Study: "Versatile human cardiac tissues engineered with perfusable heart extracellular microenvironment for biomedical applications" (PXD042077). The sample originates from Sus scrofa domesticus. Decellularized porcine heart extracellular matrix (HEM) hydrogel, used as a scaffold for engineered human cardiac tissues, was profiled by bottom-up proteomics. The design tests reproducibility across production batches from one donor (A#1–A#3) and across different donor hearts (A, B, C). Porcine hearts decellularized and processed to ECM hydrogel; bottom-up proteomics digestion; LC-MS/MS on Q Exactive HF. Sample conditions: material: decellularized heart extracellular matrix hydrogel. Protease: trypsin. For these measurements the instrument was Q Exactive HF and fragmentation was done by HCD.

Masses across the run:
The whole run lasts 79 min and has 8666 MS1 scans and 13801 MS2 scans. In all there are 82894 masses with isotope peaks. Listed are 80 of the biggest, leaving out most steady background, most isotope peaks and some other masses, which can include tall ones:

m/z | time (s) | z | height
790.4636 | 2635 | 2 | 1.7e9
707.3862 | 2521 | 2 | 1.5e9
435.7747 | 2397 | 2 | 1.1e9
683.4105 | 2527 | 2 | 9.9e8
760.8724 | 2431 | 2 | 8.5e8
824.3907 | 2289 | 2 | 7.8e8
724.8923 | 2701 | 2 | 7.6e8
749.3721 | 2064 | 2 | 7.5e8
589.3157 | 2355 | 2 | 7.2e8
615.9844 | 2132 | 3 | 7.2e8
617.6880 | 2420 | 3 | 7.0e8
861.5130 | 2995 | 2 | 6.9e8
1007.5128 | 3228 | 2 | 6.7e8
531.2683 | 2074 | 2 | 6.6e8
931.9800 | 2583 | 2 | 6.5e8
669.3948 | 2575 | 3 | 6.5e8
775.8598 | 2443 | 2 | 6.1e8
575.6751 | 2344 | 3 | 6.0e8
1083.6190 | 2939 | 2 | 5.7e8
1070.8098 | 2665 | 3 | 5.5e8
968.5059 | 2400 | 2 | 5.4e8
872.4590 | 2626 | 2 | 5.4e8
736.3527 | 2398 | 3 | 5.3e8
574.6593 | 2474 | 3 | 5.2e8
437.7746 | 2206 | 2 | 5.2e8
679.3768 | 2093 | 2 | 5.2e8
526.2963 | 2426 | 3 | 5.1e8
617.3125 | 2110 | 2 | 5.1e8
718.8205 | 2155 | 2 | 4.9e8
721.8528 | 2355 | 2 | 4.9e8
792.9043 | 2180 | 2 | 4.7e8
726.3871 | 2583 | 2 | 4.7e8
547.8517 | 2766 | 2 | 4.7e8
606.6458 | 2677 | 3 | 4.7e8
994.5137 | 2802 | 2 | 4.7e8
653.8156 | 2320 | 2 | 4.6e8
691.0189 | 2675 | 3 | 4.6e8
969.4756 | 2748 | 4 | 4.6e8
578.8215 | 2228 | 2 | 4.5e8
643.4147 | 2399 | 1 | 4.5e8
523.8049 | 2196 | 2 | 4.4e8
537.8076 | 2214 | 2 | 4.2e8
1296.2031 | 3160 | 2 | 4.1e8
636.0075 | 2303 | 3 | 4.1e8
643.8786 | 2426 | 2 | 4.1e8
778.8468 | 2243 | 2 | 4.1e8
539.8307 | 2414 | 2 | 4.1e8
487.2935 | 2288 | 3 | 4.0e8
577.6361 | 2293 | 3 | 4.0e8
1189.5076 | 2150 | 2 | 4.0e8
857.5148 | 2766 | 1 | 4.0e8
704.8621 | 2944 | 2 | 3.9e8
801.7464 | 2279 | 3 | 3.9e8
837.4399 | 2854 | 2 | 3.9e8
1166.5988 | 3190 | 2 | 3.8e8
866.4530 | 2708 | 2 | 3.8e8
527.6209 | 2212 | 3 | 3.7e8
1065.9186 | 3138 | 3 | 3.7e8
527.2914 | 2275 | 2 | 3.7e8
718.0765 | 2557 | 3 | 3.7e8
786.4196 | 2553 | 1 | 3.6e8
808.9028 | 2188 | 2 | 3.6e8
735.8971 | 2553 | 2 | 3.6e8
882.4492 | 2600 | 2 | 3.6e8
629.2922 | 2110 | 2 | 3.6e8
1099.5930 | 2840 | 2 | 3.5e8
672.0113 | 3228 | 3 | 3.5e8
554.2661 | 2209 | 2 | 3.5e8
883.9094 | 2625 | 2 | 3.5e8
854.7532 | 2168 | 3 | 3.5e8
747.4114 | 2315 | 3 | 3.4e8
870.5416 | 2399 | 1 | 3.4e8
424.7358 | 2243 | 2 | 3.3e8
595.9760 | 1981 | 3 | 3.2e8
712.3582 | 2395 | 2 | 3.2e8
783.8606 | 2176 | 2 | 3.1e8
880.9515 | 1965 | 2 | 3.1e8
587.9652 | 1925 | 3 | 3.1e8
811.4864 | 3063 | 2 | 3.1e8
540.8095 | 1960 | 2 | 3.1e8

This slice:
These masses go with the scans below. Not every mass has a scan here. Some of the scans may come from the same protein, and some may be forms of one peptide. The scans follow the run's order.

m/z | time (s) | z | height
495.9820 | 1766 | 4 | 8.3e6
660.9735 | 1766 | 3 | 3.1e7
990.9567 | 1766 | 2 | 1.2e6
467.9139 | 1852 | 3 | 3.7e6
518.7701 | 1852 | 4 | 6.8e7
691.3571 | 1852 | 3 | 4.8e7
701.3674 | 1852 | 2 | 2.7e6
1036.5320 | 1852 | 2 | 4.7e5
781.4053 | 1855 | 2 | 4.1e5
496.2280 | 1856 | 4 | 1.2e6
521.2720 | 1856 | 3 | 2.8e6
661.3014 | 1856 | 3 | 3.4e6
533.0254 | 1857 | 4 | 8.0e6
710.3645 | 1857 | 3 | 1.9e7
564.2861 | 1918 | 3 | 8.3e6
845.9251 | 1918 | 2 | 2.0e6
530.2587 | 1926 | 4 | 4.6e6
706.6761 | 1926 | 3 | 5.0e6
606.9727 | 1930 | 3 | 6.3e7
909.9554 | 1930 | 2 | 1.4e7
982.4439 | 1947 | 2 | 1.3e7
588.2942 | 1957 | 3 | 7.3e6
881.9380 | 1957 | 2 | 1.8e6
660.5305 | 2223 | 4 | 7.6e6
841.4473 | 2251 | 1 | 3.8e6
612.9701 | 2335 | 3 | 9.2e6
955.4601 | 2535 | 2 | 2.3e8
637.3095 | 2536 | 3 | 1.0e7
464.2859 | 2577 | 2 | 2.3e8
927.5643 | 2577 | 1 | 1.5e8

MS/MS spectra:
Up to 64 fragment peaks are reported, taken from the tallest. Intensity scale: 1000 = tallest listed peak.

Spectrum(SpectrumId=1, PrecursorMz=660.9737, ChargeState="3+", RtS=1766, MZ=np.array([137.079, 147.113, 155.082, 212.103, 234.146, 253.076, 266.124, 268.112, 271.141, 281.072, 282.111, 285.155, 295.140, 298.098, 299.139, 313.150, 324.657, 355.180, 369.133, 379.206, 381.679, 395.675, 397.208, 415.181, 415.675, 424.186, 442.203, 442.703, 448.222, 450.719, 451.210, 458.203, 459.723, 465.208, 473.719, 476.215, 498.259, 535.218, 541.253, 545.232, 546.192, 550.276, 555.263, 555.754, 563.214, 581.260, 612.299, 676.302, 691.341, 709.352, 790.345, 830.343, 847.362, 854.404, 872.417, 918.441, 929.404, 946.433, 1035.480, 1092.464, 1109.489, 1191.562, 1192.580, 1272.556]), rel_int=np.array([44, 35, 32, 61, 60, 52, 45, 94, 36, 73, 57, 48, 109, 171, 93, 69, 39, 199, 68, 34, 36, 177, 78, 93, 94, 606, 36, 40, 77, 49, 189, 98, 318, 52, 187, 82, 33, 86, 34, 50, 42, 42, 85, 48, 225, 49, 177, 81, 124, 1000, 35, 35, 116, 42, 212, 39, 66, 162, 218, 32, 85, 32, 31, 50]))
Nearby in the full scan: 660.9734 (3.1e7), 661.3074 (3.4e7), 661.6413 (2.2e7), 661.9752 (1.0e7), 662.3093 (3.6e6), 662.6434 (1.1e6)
Plausible peptides:
1. C[Carbamidomethyl]HAGHLNGVYYPGGTYSK: 99%
From: Fibrinogen gamma chain (FGG, A0A8D1JIK3)
What each peak is:
147.113,y1
234.146,y2
397.208,y3
498.259,y4
612.299,y6
709.352,y7
355.180,y7^2+
872.417,y8
1035.480,y9
1191.562,y11
298.098,b2
369.133,b3
563.214,b5
282.111,b5^2+
676.302,b6
790.345,b7
395.675,b7^2+
847.362,b8
424.186,b8^2+
946.433,b9
473.719,b9^2+
1109.489,b10
1272.556,b11
691.341,y7-18
854.404,y8-18
830.343,b8-17
415.181,b8-18^2+
415.675,b8-17^2+
929.404,b9-17
465.208,b9-17^2+
1092.464,b10-17
535.218,a5
918.441,a9
155.082,internal PG
212.103,internal PGG
266.124,internal HAG
271.141,internal NGV
285.155,internal LNG
313.150,internal PGGT
379.206,internal AGHL
476.215,internal PGGTY

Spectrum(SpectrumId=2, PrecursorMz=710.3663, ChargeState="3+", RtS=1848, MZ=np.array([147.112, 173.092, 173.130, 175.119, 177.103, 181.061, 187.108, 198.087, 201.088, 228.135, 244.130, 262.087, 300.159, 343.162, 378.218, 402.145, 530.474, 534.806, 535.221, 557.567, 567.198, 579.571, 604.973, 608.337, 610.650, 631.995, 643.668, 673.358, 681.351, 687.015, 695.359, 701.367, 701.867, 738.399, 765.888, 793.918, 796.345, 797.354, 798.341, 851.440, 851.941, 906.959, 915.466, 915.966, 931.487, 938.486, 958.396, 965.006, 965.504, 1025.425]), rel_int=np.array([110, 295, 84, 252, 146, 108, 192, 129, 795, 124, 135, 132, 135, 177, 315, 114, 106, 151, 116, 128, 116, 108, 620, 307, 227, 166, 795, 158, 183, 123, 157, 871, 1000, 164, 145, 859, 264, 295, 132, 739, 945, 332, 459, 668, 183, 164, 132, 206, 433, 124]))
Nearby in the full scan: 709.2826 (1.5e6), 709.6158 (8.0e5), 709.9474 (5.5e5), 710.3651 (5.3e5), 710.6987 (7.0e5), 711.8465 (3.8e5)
Plausible peptides:
1. AEVQDK[Carbamidomethyl]GEFLAEGGGVRGPR: 35%
From: Fibrinogen alpha chain (A0A8D1JIP8), if the peptide is right
What each peak is:
175.119,y1
378.218,y8^2+
534.806,y11^2+
608.337,y12^2+
701.367,y14^2+
793.918,y15^2+
851.440,y16^2+
915.466,y17^2+
610.650,y17^3+
965.006,y18^2+
643.668,y18^3+
201.088,b2
300.159,b3
738.399,y8-17
938.486,y10-17
906.959,y17-17^2+
173.092,a2
228.135,internal VQ
343.162,internal VQD
701.867,y14^2+ 13C
851.941,y16^2+ 13C
915.966,y17^2+ 13C
965.504,y18^2+ 13C

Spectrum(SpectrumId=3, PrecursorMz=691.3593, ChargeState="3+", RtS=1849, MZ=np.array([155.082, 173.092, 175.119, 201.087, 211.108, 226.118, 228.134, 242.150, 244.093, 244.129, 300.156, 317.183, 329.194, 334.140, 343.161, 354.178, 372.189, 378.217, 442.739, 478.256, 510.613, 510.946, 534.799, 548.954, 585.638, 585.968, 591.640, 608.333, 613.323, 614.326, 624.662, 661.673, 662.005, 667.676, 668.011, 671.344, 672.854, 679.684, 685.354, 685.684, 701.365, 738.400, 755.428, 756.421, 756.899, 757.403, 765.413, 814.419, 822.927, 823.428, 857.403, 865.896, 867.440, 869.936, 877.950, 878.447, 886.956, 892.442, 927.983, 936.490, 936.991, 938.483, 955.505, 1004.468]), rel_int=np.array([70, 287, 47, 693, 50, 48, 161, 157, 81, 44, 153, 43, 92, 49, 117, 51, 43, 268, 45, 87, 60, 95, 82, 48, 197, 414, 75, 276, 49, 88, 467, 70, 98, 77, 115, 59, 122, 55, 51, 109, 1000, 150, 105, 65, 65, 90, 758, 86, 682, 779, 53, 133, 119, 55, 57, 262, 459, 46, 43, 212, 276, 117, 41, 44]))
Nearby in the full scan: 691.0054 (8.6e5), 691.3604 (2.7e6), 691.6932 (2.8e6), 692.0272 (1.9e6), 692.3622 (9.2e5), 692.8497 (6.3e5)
Plausible peptides:
1. AEVQDKGEFLAEGGGVRGPR: 99%
From: Fibrinogen alpha chain (A0A8D1JIP8)
What each peak is:
175.119,y1
329.194,y3
755.428,y8
378.217,y8^2+
442.739,y9^2+
955.505,y10
478.256,y10^2+
534.799,y11^2+
608.333,y12^2+
672.854,y13^2+
701.365,y14^2+
765.413,y15^2+
822.927,y16^2+
886.956,y17^2+
591.640,y17^3+
936.490,y18^2+
624.662,y18^3+
667.676,y19^3+
201.087,b2
300.156,b3
857.403,b8
1004.468,b9
738.400,y8-17
867.440,y9-17
938.483,y10-17
756.899,y15-17^2+
814.419,y16-17^2+
877.950,y17-18^2+
878.447,y17-17^2+
927.983,y18-17^2+
892.442,b18-17^2+
173.092,a2
685.354,p-18^3+
685.684,p-17^3+
155.082,internal GP
228.134,internal VQ
244.093,internal QD
244.129,internal DK
334.140,internal GEF
343.161,internal VQD
372.189,internal QDK
668.011,y19^3+ 13C
757.403,y15-17^2+ 13C
823.428,y16^2+ 13C
936.991,y18^2+ 13C

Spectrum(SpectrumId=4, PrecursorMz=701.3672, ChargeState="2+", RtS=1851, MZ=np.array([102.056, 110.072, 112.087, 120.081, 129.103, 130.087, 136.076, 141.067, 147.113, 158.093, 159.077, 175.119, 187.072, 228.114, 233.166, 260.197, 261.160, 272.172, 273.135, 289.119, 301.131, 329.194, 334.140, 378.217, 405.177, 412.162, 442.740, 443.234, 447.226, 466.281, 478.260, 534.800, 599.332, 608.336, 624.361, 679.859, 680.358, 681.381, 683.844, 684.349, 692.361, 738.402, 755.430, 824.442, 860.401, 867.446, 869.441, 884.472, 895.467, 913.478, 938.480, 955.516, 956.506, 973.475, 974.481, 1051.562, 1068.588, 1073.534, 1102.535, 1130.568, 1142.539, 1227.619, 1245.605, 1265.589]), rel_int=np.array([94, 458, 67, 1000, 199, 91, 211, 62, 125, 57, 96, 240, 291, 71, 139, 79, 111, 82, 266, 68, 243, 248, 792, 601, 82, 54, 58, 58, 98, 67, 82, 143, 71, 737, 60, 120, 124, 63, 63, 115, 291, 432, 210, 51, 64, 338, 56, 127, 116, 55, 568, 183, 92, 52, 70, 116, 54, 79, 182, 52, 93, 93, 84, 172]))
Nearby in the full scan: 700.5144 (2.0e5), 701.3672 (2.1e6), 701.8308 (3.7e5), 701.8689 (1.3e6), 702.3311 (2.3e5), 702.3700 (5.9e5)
Against scan 3, the neutral mass is about 670.34 Da lighter. The peaks in common include that scan's y3, y8, y8^2+, y9^2+, y10, y10^2+, y11^2+ and y12^2+. Shifted by that mass: that scan's b8 to 187.072 (b2 here), b9 to 334.140 (b3 here).
Plausible peptides:
1. GEFLAEGGGVRGPR: 99%
From: Fibrinogen alpha chain (A0A8D1JIP8)
What each peak is:
175.119,y1
272.172,y2
329.194,y3
755.430,y8
378.217,y8^2+
884.472,y9
442.740,y9^2+
955.516,y10
478.260,y10^2+
1068.588,y11
534.800,y11^2+
608.336,y12^2+
187.072,b2
334.140,b3
447.226,b4
1073.534,b11
1130.568,b12
1227.619,b13
158.093,y1-17
624.361,y6-17
681.381,y7-17
738.402,y8-17
867.446,y9-17
938.480,y10-17
1051.562,y11-17
599.332,y12-18^2+
159.077,a2
692.361,p-18^2+
233.166,internal FL-28
261.160,internal FL
102.056,imm(E)
112.087,imm(R-17)
120.081,imm(F)

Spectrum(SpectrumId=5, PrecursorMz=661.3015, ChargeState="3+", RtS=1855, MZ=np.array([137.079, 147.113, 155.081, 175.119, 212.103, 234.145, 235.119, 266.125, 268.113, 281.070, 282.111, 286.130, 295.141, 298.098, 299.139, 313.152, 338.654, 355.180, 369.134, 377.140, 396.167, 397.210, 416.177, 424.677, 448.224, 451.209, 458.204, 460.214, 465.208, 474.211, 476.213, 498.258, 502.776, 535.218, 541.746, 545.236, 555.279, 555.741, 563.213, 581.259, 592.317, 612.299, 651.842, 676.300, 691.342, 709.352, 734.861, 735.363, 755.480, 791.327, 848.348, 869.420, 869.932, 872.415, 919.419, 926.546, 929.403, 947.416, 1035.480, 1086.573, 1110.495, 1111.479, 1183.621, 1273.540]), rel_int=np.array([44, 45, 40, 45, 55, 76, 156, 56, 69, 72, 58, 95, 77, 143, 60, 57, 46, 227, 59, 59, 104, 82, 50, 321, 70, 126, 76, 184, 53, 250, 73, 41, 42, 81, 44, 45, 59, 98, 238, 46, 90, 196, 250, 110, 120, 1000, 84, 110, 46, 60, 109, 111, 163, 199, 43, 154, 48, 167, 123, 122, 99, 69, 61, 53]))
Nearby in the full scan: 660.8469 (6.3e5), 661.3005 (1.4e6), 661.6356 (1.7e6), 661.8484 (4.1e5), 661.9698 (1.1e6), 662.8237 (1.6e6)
Compared with scan 1, the neutral mass is about 0.98 Da heavier. The peaks in common include scan 1's y2, y3, y4, y6, y7, y7^2+, y8 and y9. Shifted by that mass, divided by the ion's charge: scan 1's b7 to 791.327, b7^2+ to 396.167, b8 to 848.348, b8^2+ to 424.677, b9 to 947.416.
Plausible peptides:
1. C[Carbamidomethyl]HAGHLN[Deamidated]GVYYPGGTYSK: 99%
From: Fibrinogen gamma chain (FGG, A0A8D1JIK3)
What each peak is:
147.113,y1
234.145,y2
397.210,y3
498.258,y4
555.279,y5
612.299,y6
709.352,y7
355.180,y7^2+
872.415,y8
1035.480,y9
298.098,b2
369.134,b3
563.213,b5
282.111,b5^2+
676.300,b6
338.654,b6^2+
791.327,b7
396.167,b7^2+
848.348,b8
424.677,b8^2+
947.416,b9
474.211,b9^2+
555.741,b10^2+
1273.540,b11
691.342,y7-18
929.403,b9-18
465.208,b9-18^2+
535.218,a5
919.419,a9
155.081,internal PG
212.103,internal PGG
266.125,internal HAG
313.152,internal PGGT
476.213,internal PGGTY

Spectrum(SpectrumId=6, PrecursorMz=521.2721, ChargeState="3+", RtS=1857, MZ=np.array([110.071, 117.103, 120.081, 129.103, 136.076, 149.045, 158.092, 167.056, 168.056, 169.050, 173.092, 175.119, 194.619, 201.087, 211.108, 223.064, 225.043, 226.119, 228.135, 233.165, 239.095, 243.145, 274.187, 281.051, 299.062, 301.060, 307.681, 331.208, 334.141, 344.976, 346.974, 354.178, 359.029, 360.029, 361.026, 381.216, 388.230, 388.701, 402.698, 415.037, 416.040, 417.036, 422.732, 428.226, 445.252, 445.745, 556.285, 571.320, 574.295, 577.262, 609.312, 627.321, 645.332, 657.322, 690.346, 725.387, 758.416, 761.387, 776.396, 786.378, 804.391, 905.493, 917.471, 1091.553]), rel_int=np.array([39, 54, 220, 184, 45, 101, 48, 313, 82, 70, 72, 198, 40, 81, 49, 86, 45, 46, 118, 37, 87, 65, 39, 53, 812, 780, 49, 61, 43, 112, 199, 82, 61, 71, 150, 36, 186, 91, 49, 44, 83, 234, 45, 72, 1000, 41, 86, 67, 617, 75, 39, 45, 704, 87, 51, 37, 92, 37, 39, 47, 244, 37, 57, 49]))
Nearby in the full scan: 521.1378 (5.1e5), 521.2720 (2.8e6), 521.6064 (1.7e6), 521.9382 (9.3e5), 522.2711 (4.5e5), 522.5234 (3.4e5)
Plausible peptides:
1. VQDKGEFLAEGGGVR: 99%
From: Fibrinogen alpha chain (A0A8D1JIP8)
What each peak is:
175.119,y1
274.187,y2
331.208,y3
388.230,y4
194.619,y4^2+
445.252,y5
574.295,y6
645.332,y7
758.416,y8
905.493,y9
1091.553,y11
228.135,b2
657.322,b6
804.391,b7
402.698,b7^2+
917.471,b8
158.092,y1-17
428.226,y5-17
556.285,y6-18
627.321,y7-18
211.108,b2-17
786.378,b7-18
776.396,a7
173.092,internal AE-28
201.087,internal AE
334.141,internal GEF
120.081,imm(F)

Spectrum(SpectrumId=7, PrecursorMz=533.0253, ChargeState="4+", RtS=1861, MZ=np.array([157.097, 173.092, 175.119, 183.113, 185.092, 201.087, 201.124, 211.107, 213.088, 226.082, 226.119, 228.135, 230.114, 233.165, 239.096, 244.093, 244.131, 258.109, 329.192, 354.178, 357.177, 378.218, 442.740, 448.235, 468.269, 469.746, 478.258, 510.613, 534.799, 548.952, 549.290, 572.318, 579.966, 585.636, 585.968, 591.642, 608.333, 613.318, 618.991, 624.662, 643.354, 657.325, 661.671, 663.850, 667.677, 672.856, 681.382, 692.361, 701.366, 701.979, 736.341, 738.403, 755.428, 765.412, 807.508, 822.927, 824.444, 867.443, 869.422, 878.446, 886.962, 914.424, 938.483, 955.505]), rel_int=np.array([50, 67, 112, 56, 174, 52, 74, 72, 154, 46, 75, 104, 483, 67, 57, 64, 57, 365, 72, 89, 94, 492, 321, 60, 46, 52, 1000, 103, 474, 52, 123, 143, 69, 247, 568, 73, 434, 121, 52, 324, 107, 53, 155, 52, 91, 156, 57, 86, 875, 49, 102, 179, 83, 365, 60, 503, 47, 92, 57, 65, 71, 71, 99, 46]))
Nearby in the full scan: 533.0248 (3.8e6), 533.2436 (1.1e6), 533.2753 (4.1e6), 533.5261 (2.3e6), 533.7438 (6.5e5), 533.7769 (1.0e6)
Compared with scan 3, this peptide measures about 57.02 Da heavier. The peaks in common include that scan's y13^2+, y14^2+, y15^2+, y16^2+, y17^2+, y17^3+, y18^3+ and y19^3+. Moved by the same mass: that scan's b2 to 258.109, b3 to 357.177, b8 to 914.424.
Plausible peptides:
1. [Carbamidomethyl]-AEVQDKGEFLAEGGGVRGPR: 55%
2. AE[Carbamidomethyl]VQDKGEFLAEGGGVRGPR: 15%
From: Fibrinogen alpha chain (A0A8D1JIP8), if the peptide is right
What each peak is (top candidate):
175.119,y1
329.192,y3
755.428,y8
378.218,y8^2+
442.740,y9^2+
955.505,y10
478.258,y10^2+
534.799,y11^2+
608.333,y12^2+
672.856,y13^2+
701.366,y14^2+
765.412,y15^2+
510.613,y15^3+
822.927,y16^2+
548.952,y16^3+
886.962,y17^2+
591.642,y17^3+
624.662,y18^3+
667.677,y19^3+
258.109,b2
357.177,b3
914.424,b8
468.269,y4-17
681.382,y7-17
738.403,y8-17
867.443,y9-17
938.483,y10-17
469.746,y10-17^2+
663.850,y13-18^2+
692.361,y14-18^2+
878.446,y17-17^2+
736.341,b14-17^2+
230.114,a2
157.097,internal GV
173.092,internal AE-28
201.087,internal AE
228.135,internal VQ
244.093,internal QD
244.131,internal DK

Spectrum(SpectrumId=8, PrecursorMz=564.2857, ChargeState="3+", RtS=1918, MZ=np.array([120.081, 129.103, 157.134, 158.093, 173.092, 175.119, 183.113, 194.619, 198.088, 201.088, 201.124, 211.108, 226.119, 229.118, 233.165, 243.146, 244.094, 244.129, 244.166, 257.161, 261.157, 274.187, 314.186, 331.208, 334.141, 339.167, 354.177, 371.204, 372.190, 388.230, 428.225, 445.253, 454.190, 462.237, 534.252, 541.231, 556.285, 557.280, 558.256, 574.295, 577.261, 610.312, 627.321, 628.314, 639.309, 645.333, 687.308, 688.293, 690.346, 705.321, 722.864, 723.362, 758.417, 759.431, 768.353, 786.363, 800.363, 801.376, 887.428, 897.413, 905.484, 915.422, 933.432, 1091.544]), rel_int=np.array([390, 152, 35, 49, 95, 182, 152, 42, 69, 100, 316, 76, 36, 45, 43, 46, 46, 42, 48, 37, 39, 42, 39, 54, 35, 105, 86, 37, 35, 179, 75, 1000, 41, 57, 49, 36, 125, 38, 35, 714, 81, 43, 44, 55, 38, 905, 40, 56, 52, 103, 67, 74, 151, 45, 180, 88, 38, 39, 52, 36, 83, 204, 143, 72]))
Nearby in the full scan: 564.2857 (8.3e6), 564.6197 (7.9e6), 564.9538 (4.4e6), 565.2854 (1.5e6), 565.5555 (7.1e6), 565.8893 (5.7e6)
Compared with scan 6, this peptide measures about 129.04 Da heavier. Shared peaks include that scan's y4, y4^2+, y5, y6, y7, y8, y9 and y11. Moved by the same mass: scan 6's b6 to 786.363 (b7 here), b7 to 933.432 (b8 here).
Plausible peptides:
1. EVQDKGEFLAEGGGVR: 99%
From: Fibrinogen alpha chain (A0A8D1JIP8)
What each peak is:
175.119,y1
274.187,y2
331.208,y3
388.230,y4
194.619,y4^2+
445.253,y5
574.295,y6
645.333,y7
758.417,y8
905.484,y9
1091.544,y11
229.118,b2
786.363,b7
933.432,b8
158.093,y1-17
257.161,y2-17
314.186,y3-17
371.204,y4-17
428.225,y5-17
556.285,y6-18
627.321,y7-18
722.864,y14-18^2+
723.362,y14-17^2+
211.108,b2-18
339.167,b3-18
454.190,b4-18
639.309,b6-18
768.353,b7-18
915.422,b8-18
201.124,a2
173.092,internal AE-28
201.088,internal AE
244.094,internal QD
244.129,internal DK
334.141,internal GEF
372.190,internal QDK
462.237,internal KGEF
120.081,imm(F)

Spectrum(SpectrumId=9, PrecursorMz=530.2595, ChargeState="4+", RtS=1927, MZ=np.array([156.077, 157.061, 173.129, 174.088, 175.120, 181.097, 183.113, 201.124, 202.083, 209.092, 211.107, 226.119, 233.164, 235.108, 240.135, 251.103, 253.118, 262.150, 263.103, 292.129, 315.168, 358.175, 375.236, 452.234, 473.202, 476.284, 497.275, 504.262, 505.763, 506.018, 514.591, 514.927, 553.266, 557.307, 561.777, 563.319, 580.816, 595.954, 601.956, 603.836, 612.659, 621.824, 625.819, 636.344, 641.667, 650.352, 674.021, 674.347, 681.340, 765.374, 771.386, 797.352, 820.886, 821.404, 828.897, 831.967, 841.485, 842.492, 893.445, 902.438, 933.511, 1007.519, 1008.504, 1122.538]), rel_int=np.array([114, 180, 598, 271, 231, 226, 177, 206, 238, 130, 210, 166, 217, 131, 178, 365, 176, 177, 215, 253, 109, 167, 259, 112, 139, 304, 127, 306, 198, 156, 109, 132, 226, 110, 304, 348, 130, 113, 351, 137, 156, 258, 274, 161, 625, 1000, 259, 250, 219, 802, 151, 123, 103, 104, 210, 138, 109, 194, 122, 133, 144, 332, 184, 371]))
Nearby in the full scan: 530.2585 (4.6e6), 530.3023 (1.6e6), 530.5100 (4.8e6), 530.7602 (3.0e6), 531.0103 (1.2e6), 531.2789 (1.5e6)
Plausible peptides:
1. NSLFDYQKN[Deamidated]NKDSSTLSR: 90%
2. NSLFDYQKNN[Deamidated]KDSSTLSR: 10%
From: Fibrinogen alpha chain (A0A8D1JIP8)
What each peak is (top candidate):
175.120,y1
262.150,y2
375.236,y3
476.284,y4
563.319,y5
650.352,y6
765.374,y7
1007.519,y9
504.262,y9^2+
1122.538,y10
561.777,y10^2+
625.819,y11^2+
771.386,y13^2+
514.591,y13^3+
828.897,y14^2+
902.438,y15^2+
601.956,y15^3+
202.083,b2
315.168,b3
553.266,y10-17^2+
681.340,y12-17^2+
174.088,a2
173.129,internal SL-28
183.113,internal SL-18
201.124,internal SL
235.108,internal FD-28
263.103,internal FD
292.129,internal YQ
358.175,internal KN[Deamidated]N
473.202,internal N[Deamidated]NKD
514.927,y13^3+ 13C

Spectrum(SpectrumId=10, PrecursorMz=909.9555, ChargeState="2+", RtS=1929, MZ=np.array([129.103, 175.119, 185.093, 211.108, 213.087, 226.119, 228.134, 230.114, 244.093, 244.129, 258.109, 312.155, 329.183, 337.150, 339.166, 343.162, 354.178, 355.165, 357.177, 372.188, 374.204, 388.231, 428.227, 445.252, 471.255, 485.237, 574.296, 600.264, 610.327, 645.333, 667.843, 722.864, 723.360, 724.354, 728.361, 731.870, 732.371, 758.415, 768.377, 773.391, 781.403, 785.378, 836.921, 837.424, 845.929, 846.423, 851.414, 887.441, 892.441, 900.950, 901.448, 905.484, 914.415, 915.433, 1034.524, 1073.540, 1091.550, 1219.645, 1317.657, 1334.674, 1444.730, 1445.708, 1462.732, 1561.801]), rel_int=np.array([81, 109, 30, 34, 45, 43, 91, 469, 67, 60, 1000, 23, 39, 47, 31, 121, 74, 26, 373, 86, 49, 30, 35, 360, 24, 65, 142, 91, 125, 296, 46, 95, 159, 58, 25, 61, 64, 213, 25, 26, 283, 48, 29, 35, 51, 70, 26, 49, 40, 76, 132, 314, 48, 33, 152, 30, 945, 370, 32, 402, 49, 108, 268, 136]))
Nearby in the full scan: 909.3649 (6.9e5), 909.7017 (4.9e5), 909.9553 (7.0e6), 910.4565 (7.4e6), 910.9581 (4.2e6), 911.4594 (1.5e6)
Compared with scan 8, this peptide measures about 128.06 Da heavier. Recurring here: scan 8's y1, y4, y5, y6, y7, y8, y9 and y11. Moved by the same mass: that scan's b2 to 357.177 (b3 here), b7 to 914.415 (b8 here).
Plausible peptides:
1. [Carbamidomethyl]-AEVQDKGEFLAEGGGVR: 85%
From: Fibrinogen alpha chain (A0A8D1JIP8)
What each peak is:
175.119,y1
388.231,y4
445.252,y5
574.296,y6
645.333,y7
758.415,y8
905.484,y9
1034.524,y10
1091.550,y11
1219.645,y12
610.327,y12^2+
1334.674,y13
667.843,y13^2+
1462.732,y14
731.870,y14^2+
1561.801,y15
781.403,y15^2+
845.929,y16^2+
258.109,b2
357.177,b3
485.237,b4
600.264,b5
728.361,b6
785.378,b7
914.415,b8
428.227,y5-17
1073.540,y11-18
1317.657,y13-17
1444.730,y14-18
1445.708,y14-17
722.864,y14-18^2+
723.360,y14-17^2+
836.921,y16-18^2+
339.166,b3-18
230.114,a2
329.183,a3
900.950,p-18^2+
901.448,p-17^2+
228.134,internal VQ
244.093,internal QD
244.129,internal DK
343.162,internal VQD
372.188,internal QDK
471.255,internal VQDK
732.371,y14^2+ 13C
837.424,y16-18^2+ 13C

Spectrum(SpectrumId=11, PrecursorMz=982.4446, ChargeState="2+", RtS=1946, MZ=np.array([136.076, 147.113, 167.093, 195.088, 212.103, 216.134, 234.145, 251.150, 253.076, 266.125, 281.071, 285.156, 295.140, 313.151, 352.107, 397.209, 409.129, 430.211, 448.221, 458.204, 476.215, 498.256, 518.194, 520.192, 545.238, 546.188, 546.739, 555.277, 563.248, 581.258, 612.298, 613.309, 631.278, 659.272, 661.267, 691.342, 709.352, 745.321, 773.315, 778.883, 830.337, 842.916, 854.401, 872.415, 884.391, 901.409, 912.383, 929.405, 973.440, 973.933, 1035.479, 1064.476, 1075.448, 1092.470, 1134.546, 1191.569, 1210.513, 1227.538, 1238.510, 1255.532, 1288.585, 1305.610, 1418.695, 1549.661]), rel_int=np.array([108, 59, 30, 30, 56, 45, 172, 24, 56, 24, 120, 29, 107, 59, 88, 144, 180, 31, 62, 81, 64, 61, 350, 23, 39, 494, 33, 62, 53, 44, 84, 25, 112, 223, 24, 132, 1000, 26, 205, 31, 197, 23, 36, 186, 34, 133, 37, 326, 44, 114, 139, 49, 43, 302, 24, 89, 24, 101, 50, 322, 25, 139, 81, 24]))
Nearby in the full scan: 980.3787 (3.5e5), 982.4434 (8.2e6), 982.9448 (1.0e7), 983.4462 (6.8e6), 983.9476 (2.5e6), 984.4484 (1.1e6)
Against scan 1, the neutral mass is about 17.02 Da lighter. The peaks in common include scan 1's y2, y3, y4, y6, y7, y8, y9 and y11. Shifted by that mass: scan 1's b2 to 281.071, b3 to 352.107, b5 to 546.188, b6 to 659.272, b7 to 773.315.
Plausible peptides:
1. C[Pyro-carbamidomethyl]HAGHLNGVYYPGGTYSK: 75%
From: Fibrinogen gamma chain (FGG, A0A8D1JIK3), if the peptide is right
What each peak is:
147.113,y1
234.145,y2
397.209,y3
498.256,y4
555.277,y5
612.298,y6
709.352,y7
872.415,y8
1035.479,y9
1134.546,y10
1191.569,y11
1305.610,y12
1418.695,y13
281.071,b2
352.107,b3
409.129,b4
546.188,b5
659.272,b6
773.315,b7
830.337,b8
929.405,b9
1092.470,b10
546.739,b10^2+
1255.532,b11
216.134,y2-18
691.342,y7-18
854.401,y8-18
1288.585,y12-17
912.383,b9-17
1075.448,b10-17
1238.510,b11-17
1549.661,b15-18
253.076,a2
518.194,a5
631.278,a6
745.321,a7
901.409,a9
1064.476,a10
1227.538,a11
973.440,p-18^2+
973.933,p-17^2+
167.093,internal GH-28
195.088,internal GH
212.103,internal PGG
251.150,internal HL
266.125,internal HAG
285.156,internal LNG
313.151,internal PGGT
476.215,internal PGGTY
563.248,internal PGGTYS
136.076,imm(Y)

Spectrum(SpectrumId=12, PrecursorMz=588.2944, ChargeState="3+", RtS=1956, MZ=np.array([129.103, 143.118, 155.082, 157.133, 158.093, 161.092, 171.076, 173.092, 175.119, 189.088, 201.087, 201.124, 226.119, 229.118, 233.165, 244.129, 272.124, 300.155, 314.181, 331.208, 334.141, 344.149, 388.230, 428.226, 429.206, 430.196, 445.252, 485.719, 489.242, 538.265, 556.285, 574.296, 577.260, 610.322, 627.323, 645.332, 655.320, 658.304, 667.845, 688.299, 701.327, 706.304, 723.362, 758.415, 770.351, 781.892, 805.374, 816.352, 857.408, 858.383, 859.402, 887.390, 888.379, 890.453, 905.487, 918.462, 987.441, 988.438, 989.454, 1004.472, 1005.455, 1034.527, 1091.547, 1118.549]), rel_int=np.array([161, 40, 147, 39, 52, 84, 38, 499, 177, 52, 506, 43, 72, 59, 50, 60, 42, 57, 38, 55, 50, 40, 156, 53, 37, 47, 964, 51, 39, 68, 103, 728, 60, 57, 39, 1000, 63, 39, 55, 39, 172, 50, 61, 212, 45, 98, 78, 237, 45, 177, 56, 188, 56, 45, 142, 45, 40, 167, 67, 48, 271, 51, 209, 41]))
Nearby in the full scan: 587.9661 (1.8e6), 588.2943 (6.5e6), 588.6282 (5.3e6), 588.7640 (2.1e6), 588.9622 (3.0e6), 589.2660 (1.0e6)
Compared with scan 10, this peptide measures about 56.04 Da lighter. Shared peaks include scan 10's y6, y7, y8, y9, y10, y11, y12^2+ and y13^2+. Moved by the same mass: that scan's b8 to 858.383.
Plausible peptides:
1. AEVQ[Deamidated]DKGEFLAEGGGVR: 99%
From: Fibrinogen alpha chain (A0A8D1JIP8)
What each peak is:
175.119,y1
331.208,y3
388.230,y4
445.252,y5
574.296,y6
645.332,y7
758.415,y8
905.487,y9
1034.527,y10
1091.547,y11
610.322,y12^2+
667.845,y13^2+
781.892,y15^2+
201.087,b2
300.155,b3
858.383,b8
1005.455,b9
1118.549,b10
158.093,y1-17
314.181,y3-17
428.226,y5-17
556.285,y6-18
627.323,y7-18
723.362,y14-18^2+
987.441,b9-18
988.438,b9-17
173.092,a2
201.124,internal EV-28
229.118,internal EV
244.129,internal DK
334.141,internal GEF
344.149,internal VQ[Deamidated]D
430.196,internal Q[Deamidated]DKG

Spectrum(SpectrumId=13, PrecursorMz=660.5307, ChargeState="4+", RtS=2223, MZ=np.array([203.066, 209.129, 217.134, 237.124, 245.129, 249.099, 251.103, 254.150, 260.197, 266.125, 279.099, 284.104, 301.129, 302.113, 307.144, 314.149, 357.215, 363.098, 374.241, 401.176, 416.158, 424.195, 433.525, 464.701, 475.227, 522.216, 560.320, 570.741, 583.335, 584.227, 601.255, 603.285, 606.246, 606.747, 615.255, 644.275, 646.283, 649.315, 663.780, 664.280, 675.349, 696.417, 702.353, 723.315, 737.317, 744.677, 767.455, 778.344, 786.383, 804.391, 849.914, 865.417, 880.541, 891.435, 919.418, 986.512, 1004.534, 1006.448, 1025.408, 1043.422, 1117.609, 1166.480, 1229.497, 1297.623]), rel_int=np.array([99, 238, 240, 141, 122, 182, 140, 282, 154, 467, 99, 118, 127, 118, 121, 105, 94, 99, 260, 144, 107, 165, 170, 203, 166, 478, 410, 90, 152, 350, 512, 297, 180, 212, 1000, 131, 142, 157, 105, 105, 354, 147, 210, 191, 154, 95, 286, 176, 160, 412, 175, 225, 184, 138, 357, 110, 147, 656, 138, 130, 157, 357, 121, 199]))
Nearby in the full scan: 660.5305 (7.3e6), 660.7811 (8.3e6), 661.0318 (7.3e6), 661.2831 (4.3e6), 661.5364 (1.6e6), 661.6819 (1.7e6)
Plausible peptides:
1. HQSAC[Carbamidomethyl]KESDWPFC[Carbamidomethyl]SDEDWNIK: 99%
From: Fibrinogen alpha chain (A0A8D1JIP8)
What each peak is:
260.197,y2
374.241,y3
560.320,y4
675.349,y5
804.391,y6
919.418,y7
1006.448,y8
1166.480,y9
266.125,b2
424.195,b4
584.227,b5
464.701,b8^2+
1043.422,b9
522.216,b9^2+
1229.497,b10
615.255,b10^2+
663.780,b11^2+
737.317,b12^2+
357.215,y3-17
786.383,y6-18
249.099,b2-17
284.104,b5-17^2+
1025.408,b9-18
606.246,b10-18^2+
606.747,b10-17^2+
203.066,internal SD
217.134,internal PF-28
245.129,internal PF
301.129,internal WN
302.113,internal DW
363.098,internal C[Carbamidomethyl]SD
416.158,internal DWN
664.280,b11^2+ 13C

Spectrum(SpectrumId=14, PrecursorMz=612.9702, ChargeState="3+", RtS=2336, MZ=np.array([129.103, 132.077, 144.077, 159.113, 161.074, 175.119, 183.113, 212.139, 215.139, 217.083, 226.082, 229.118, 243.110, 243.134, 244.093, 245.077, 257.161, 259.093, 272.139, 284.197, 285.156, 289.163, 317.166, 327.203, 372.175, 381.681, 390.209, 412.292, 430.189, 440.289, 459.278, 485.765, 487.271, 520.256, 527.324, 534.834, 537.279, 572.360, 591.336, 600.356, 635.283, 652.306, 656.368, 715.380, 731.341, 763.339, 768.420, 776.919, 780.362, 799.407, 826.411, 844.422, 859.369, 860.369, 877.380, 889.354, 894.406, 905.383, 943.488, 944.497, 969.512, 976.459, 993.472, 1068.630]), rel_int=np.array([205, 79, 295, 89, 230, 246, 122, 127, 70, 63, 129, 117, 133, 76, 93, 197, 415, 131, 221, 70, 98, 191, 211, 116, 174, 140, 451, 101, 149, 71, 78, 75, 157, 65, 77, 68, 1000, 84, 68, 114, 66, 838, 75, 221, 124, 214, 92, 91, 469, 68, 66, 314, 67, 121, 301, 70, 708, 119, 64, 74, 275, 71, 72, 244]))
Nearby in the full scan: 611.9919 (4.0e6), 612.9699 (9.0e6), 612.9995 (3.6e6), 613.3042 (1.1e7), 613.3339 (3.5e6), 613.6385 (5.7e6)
Plausible peptides:
1. [Carbamidomethyl]-MKGLIDEVNQDFTNR: 65%
2. M[Carbamidomethyl]KGLIDEVNQDFTNR: 5%
From: Fibrinogen alpha chain (A0A8D1JIP8), if the peptide is right
What each peak is (top candidate):
175.119,y1
289.163,y2
390.209,y3
537.279,y4
652.306,y5
780.362,y6
894.406,y7
993.472,y8
317.166,b2
487.271,b4
600.356,b5
715.380,b6
844.422,b7
943.488,b8
272.139,y2-17
520.256,y4-17
635.283,y5-17
763.339,y6-17
381.681,y6-18^2+
877.380,y7-17
976.459,y8-17
826.411,b7-18
161.074,a1
459.278,a4
572.360,a5
217.083,internal DE-28
229.118,internal ID
243.110,internal NQ
244.093,internal QD
245.077,internal DE
284.197,internal GLI
412.292,internal KGLI
944.497,b8 13C

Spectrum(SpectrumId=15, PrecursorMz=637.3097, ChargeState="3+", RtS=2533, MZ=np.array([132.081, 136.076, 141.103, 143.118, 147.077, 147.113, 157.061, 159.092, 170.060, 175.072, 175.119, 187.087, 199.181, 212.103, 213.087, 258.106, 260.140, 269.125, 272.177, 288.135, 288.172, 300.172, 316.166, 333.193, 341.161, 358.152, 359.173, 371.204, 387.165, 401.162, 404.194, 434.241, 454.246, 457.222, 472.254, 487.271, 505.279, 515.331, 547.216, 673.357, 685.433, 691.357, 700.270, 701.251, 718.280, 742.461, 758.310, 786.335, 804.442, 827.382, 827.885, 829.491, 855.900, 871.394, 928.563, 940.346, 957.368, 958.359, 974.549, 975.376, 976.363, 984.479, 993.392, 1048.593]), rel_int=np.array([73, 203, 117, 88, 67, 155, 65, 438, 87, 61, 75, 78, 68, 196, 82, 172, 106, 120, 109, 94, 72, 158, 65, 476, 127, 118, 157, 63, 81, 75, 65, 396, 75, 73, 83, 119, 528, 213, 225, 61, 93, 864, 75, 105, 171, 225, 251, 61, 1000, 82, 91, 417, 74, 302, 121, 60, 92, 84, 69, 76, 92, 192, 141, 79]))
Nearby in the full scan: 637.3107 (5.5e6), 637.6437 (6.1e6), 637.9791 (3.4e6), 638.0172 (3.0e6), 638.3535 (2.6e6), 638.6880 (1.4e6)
Plausible peptides:
1. SSTPNGYDNGIIWATWK: 99%
From: Fibrinogen gamma chain (FGG, A0A8D1JIK3)
What each peak is:
147.113,y1
333.193,y2
434.241,y3
505.279,y4
691.357,y5
804.442,y6
974.549,y8
175.072,b2
993.392,b10
316.166,y2-17
487.271,y4-18
157.061,b2-18
258.106,b3-18
975.376,b10-18
976.363,b10-17
147.077,a2
212.103,internal PN
260.140,internal TW-28
269.125,internal PNG
272.177,internal IW-28
288.135,internal TW
300.172,internal IW
341.161,internal WAT-18
359.173,internal WAT
472.254,internal IWAT
547.216,internal PNGYD
136.076,imm(Y)
159.092,imm(W)

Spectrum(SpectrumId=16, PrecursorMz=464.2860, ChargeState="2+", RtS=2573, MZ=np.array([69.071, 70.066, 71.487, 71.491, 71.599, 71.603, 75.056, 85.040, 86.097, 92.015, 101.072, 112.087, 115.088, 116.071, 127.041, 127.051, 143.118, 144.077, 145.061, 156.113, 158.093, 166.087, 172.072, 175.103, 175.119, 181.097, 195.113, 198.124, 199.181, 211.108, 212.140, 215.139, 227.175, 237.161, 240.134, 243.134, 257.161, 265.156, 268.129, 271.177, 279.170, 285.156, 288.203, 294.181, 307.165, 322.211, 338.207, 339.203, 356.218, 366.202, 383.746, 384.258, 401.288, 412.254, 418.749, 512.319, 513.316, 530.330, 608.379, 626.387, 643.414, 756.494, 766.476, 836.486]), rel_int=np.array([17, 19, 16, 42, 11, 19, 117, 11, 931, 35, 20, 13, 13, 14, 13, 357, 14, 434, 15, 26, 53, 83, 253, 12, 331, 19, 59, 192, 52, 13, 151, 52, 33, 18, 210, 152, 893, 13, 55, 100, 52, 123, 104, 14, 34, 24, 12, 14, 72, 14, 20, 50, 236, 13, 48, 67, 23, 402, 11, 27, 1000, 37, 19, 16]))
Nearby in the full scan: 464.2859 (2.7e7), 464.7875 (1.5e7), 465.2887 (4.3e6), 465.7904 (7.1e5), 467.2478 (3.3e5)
Plausible peptides:
1. GNLLELLR: 99%
From: a variant or close relative of Fibrinogen alpha chain (A0A8D1JIP8)
What each peak is:
175.119,y1
288.203,y2
401.288,y3
530.330,y4
643.414,y5
322.211,y5^2+
756.494,y6
172.072,b2
285.156,b3
158.093,y1-17
271.177,y2-17
384.258,y3-17
512.319,y4-18
626.387,y5-17
268.129,b3-17
144.077,a2
257.161,a3
199.181,internal LL-28
215.139,internal LE-28
227.175,internal LL
243.134,internal LE
338.207,internal LLE-18
356.218,internal LLE
86.097,imm(L/I)
112.087,imm(R-17)

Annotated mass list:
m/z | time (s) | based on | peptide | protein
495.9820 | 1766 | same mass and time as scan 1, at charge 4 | C[Carbamidomethyl]HAGHLNGVYYPGGTYSK | FGG
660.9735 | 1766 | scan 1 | C[Carbamidomethyl]HAGHLNGVYYPGGTYSK | FGG
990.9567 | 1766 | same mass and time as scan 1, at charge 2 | C[Carbamidomethyl]HAGHLNGVYYPGGTYSK | FGG
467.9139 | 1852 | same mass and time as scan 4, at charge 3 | GEFLAEGGGVRGPR | Fibrinogen alpha chain (A0A8D1JIP8)
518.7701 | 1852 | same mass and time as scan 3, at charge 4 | AEVQDKGEFLAEGGGVRGPR | Fibrinogen alpha chain (A0A8D1JIP8)
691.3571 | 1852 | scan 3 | AEVQDKGEFLAEGGGVRGPR | Fibrinogen alpha chain (A0A8D1JIP8)
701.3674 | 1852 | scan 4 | GEFLAEGGGVRGPR | Fibrinogen alpha chain (A0A8D1JIP8)
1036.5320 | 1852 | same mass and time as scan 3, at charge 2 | AEVQDKGEFLAEGGGVRGPR | Fibrinogen alpha chain (A0A8D1JIP8)
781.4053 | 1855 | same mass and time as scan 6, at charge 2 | VQDKGEFLAEGGGVR | Fibrinogen alpha chain (A0A8D1JIP8)
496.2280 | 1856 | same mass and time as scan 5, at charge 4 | C[Carbamidomethyl]HAGHLN[Deamidated]GVYYPGGTYSK | FGG
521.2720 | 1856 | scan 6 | VQDKGEFLAEGGGVR | Fibrinogen alpha chain (A0A8D1JIP8)
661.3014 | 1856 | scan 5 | C[Carbamidomethyl]HAGHLN[Deamidated]GVYYPGGTYSK | FGG
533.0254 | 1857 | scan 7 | [Carbamidomethyl]-AEVQDKGEFLAEGGGVRGPR (uncertain) | Fibrinogen alpha chain (A0A8D1JIP8), if the peptide is right
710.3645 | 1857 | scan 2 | AEVQDK[Carbamidomethyl]GEFLAEGGGVRGPR (only a guess) | Fibrinogen alpha chain (A0A8D1JIP8), if the peptide is right
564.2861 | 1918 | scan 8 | EVQDKGEFLAEGGGVR | Fibrinogen alpha chain (A0A8D1JIP8)
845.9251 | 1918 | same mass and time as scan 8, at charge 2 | EVQDKGEFLAEGGGVR | Fibrinogen alpha chain (A0A8D1JIP8)
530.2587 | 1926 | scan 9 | NSLFDYQKN[Deamidated]NKDSSTLSR (site uncertain) | Fibrinogen alpha chain (A0A8D1JIP8)
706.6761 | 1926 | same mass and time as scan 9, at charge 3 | NSLFDYQKN[Deamidated]NKDSSTLSR (site uncertain) | Fibrinogen alpha chain (A0A8D1JIP8)
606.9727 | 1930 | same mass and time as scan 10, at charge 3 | [Carbamidomethyl]-AEVQDKGEFLAEGGGVR | Fibrinogen alpha chain (A0A8D1JIP8)
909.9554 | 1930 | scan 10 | [Carbamidomethyl]-AEVQDKGEFLAEGGGVR | Fibrinogen alpha chain (A0A8D1JIP8)
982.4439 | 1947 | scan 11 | C[Pyro-carbamidomethyl]HAGHLNGVYYPGGTYSK (uncertain) | FGG, if the peptide is right
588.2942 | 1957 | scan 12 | AEVQ[Deamidated]DKGEFLAEGGGVR | Fibrinogen alpha chain (A0A8D1JIP8)
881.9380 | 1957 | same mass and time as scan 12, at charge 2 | AEVQ[Deamidated]DKGEFLAEGGGVR | Fibrinogen alpha chain (A0A8D1JIP8)
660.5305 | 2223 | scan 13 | HQSAC[Carbamidomethyl]KESDWPFC[Carbamidomethyl]SDEDWNIK | Fibrinogen alpha chain (A0A8D1JIP8)
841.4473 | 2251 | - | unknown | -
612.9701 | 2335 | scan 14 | [Carbamidomethyl]-MKGLIDEVNQDFTNR (uncertain) | Fibrinogen alpha chain (A0A8D1JIP8), if the peptide is right
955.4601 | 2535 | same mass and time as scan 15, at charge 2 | SSTPNGYDNGIIWATWK | FGG
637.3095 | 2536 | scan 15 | SSTPNGYDNGIIWATWK | FGG
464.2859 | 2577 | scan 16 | GNLLELLR | a variant or close relative of Fibrinogen alpha chain (A0A8D1JIP8)
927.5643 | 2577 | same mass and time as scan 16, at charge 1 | GNLLELLR | a variant or close relative of Fibrinogen alpha chain (A0A8D1JIP8)

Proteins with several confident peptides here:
- Scans 1, 5 and 15: 2 peptides of Fibrinogen gamma chain (FGG, A0A8D1JIK3). These scans cover residues 366-400 of its 454 residues. Scan 11 may belong here too.
- Scans 3, 4, 6, 8, 9, 10, 12, 13 and 16: 8 peptides of Fibrinogen alpha chain (A0A8D1JIP8) or of its close relatives. Scans 2, 7 and 14 may belong here too.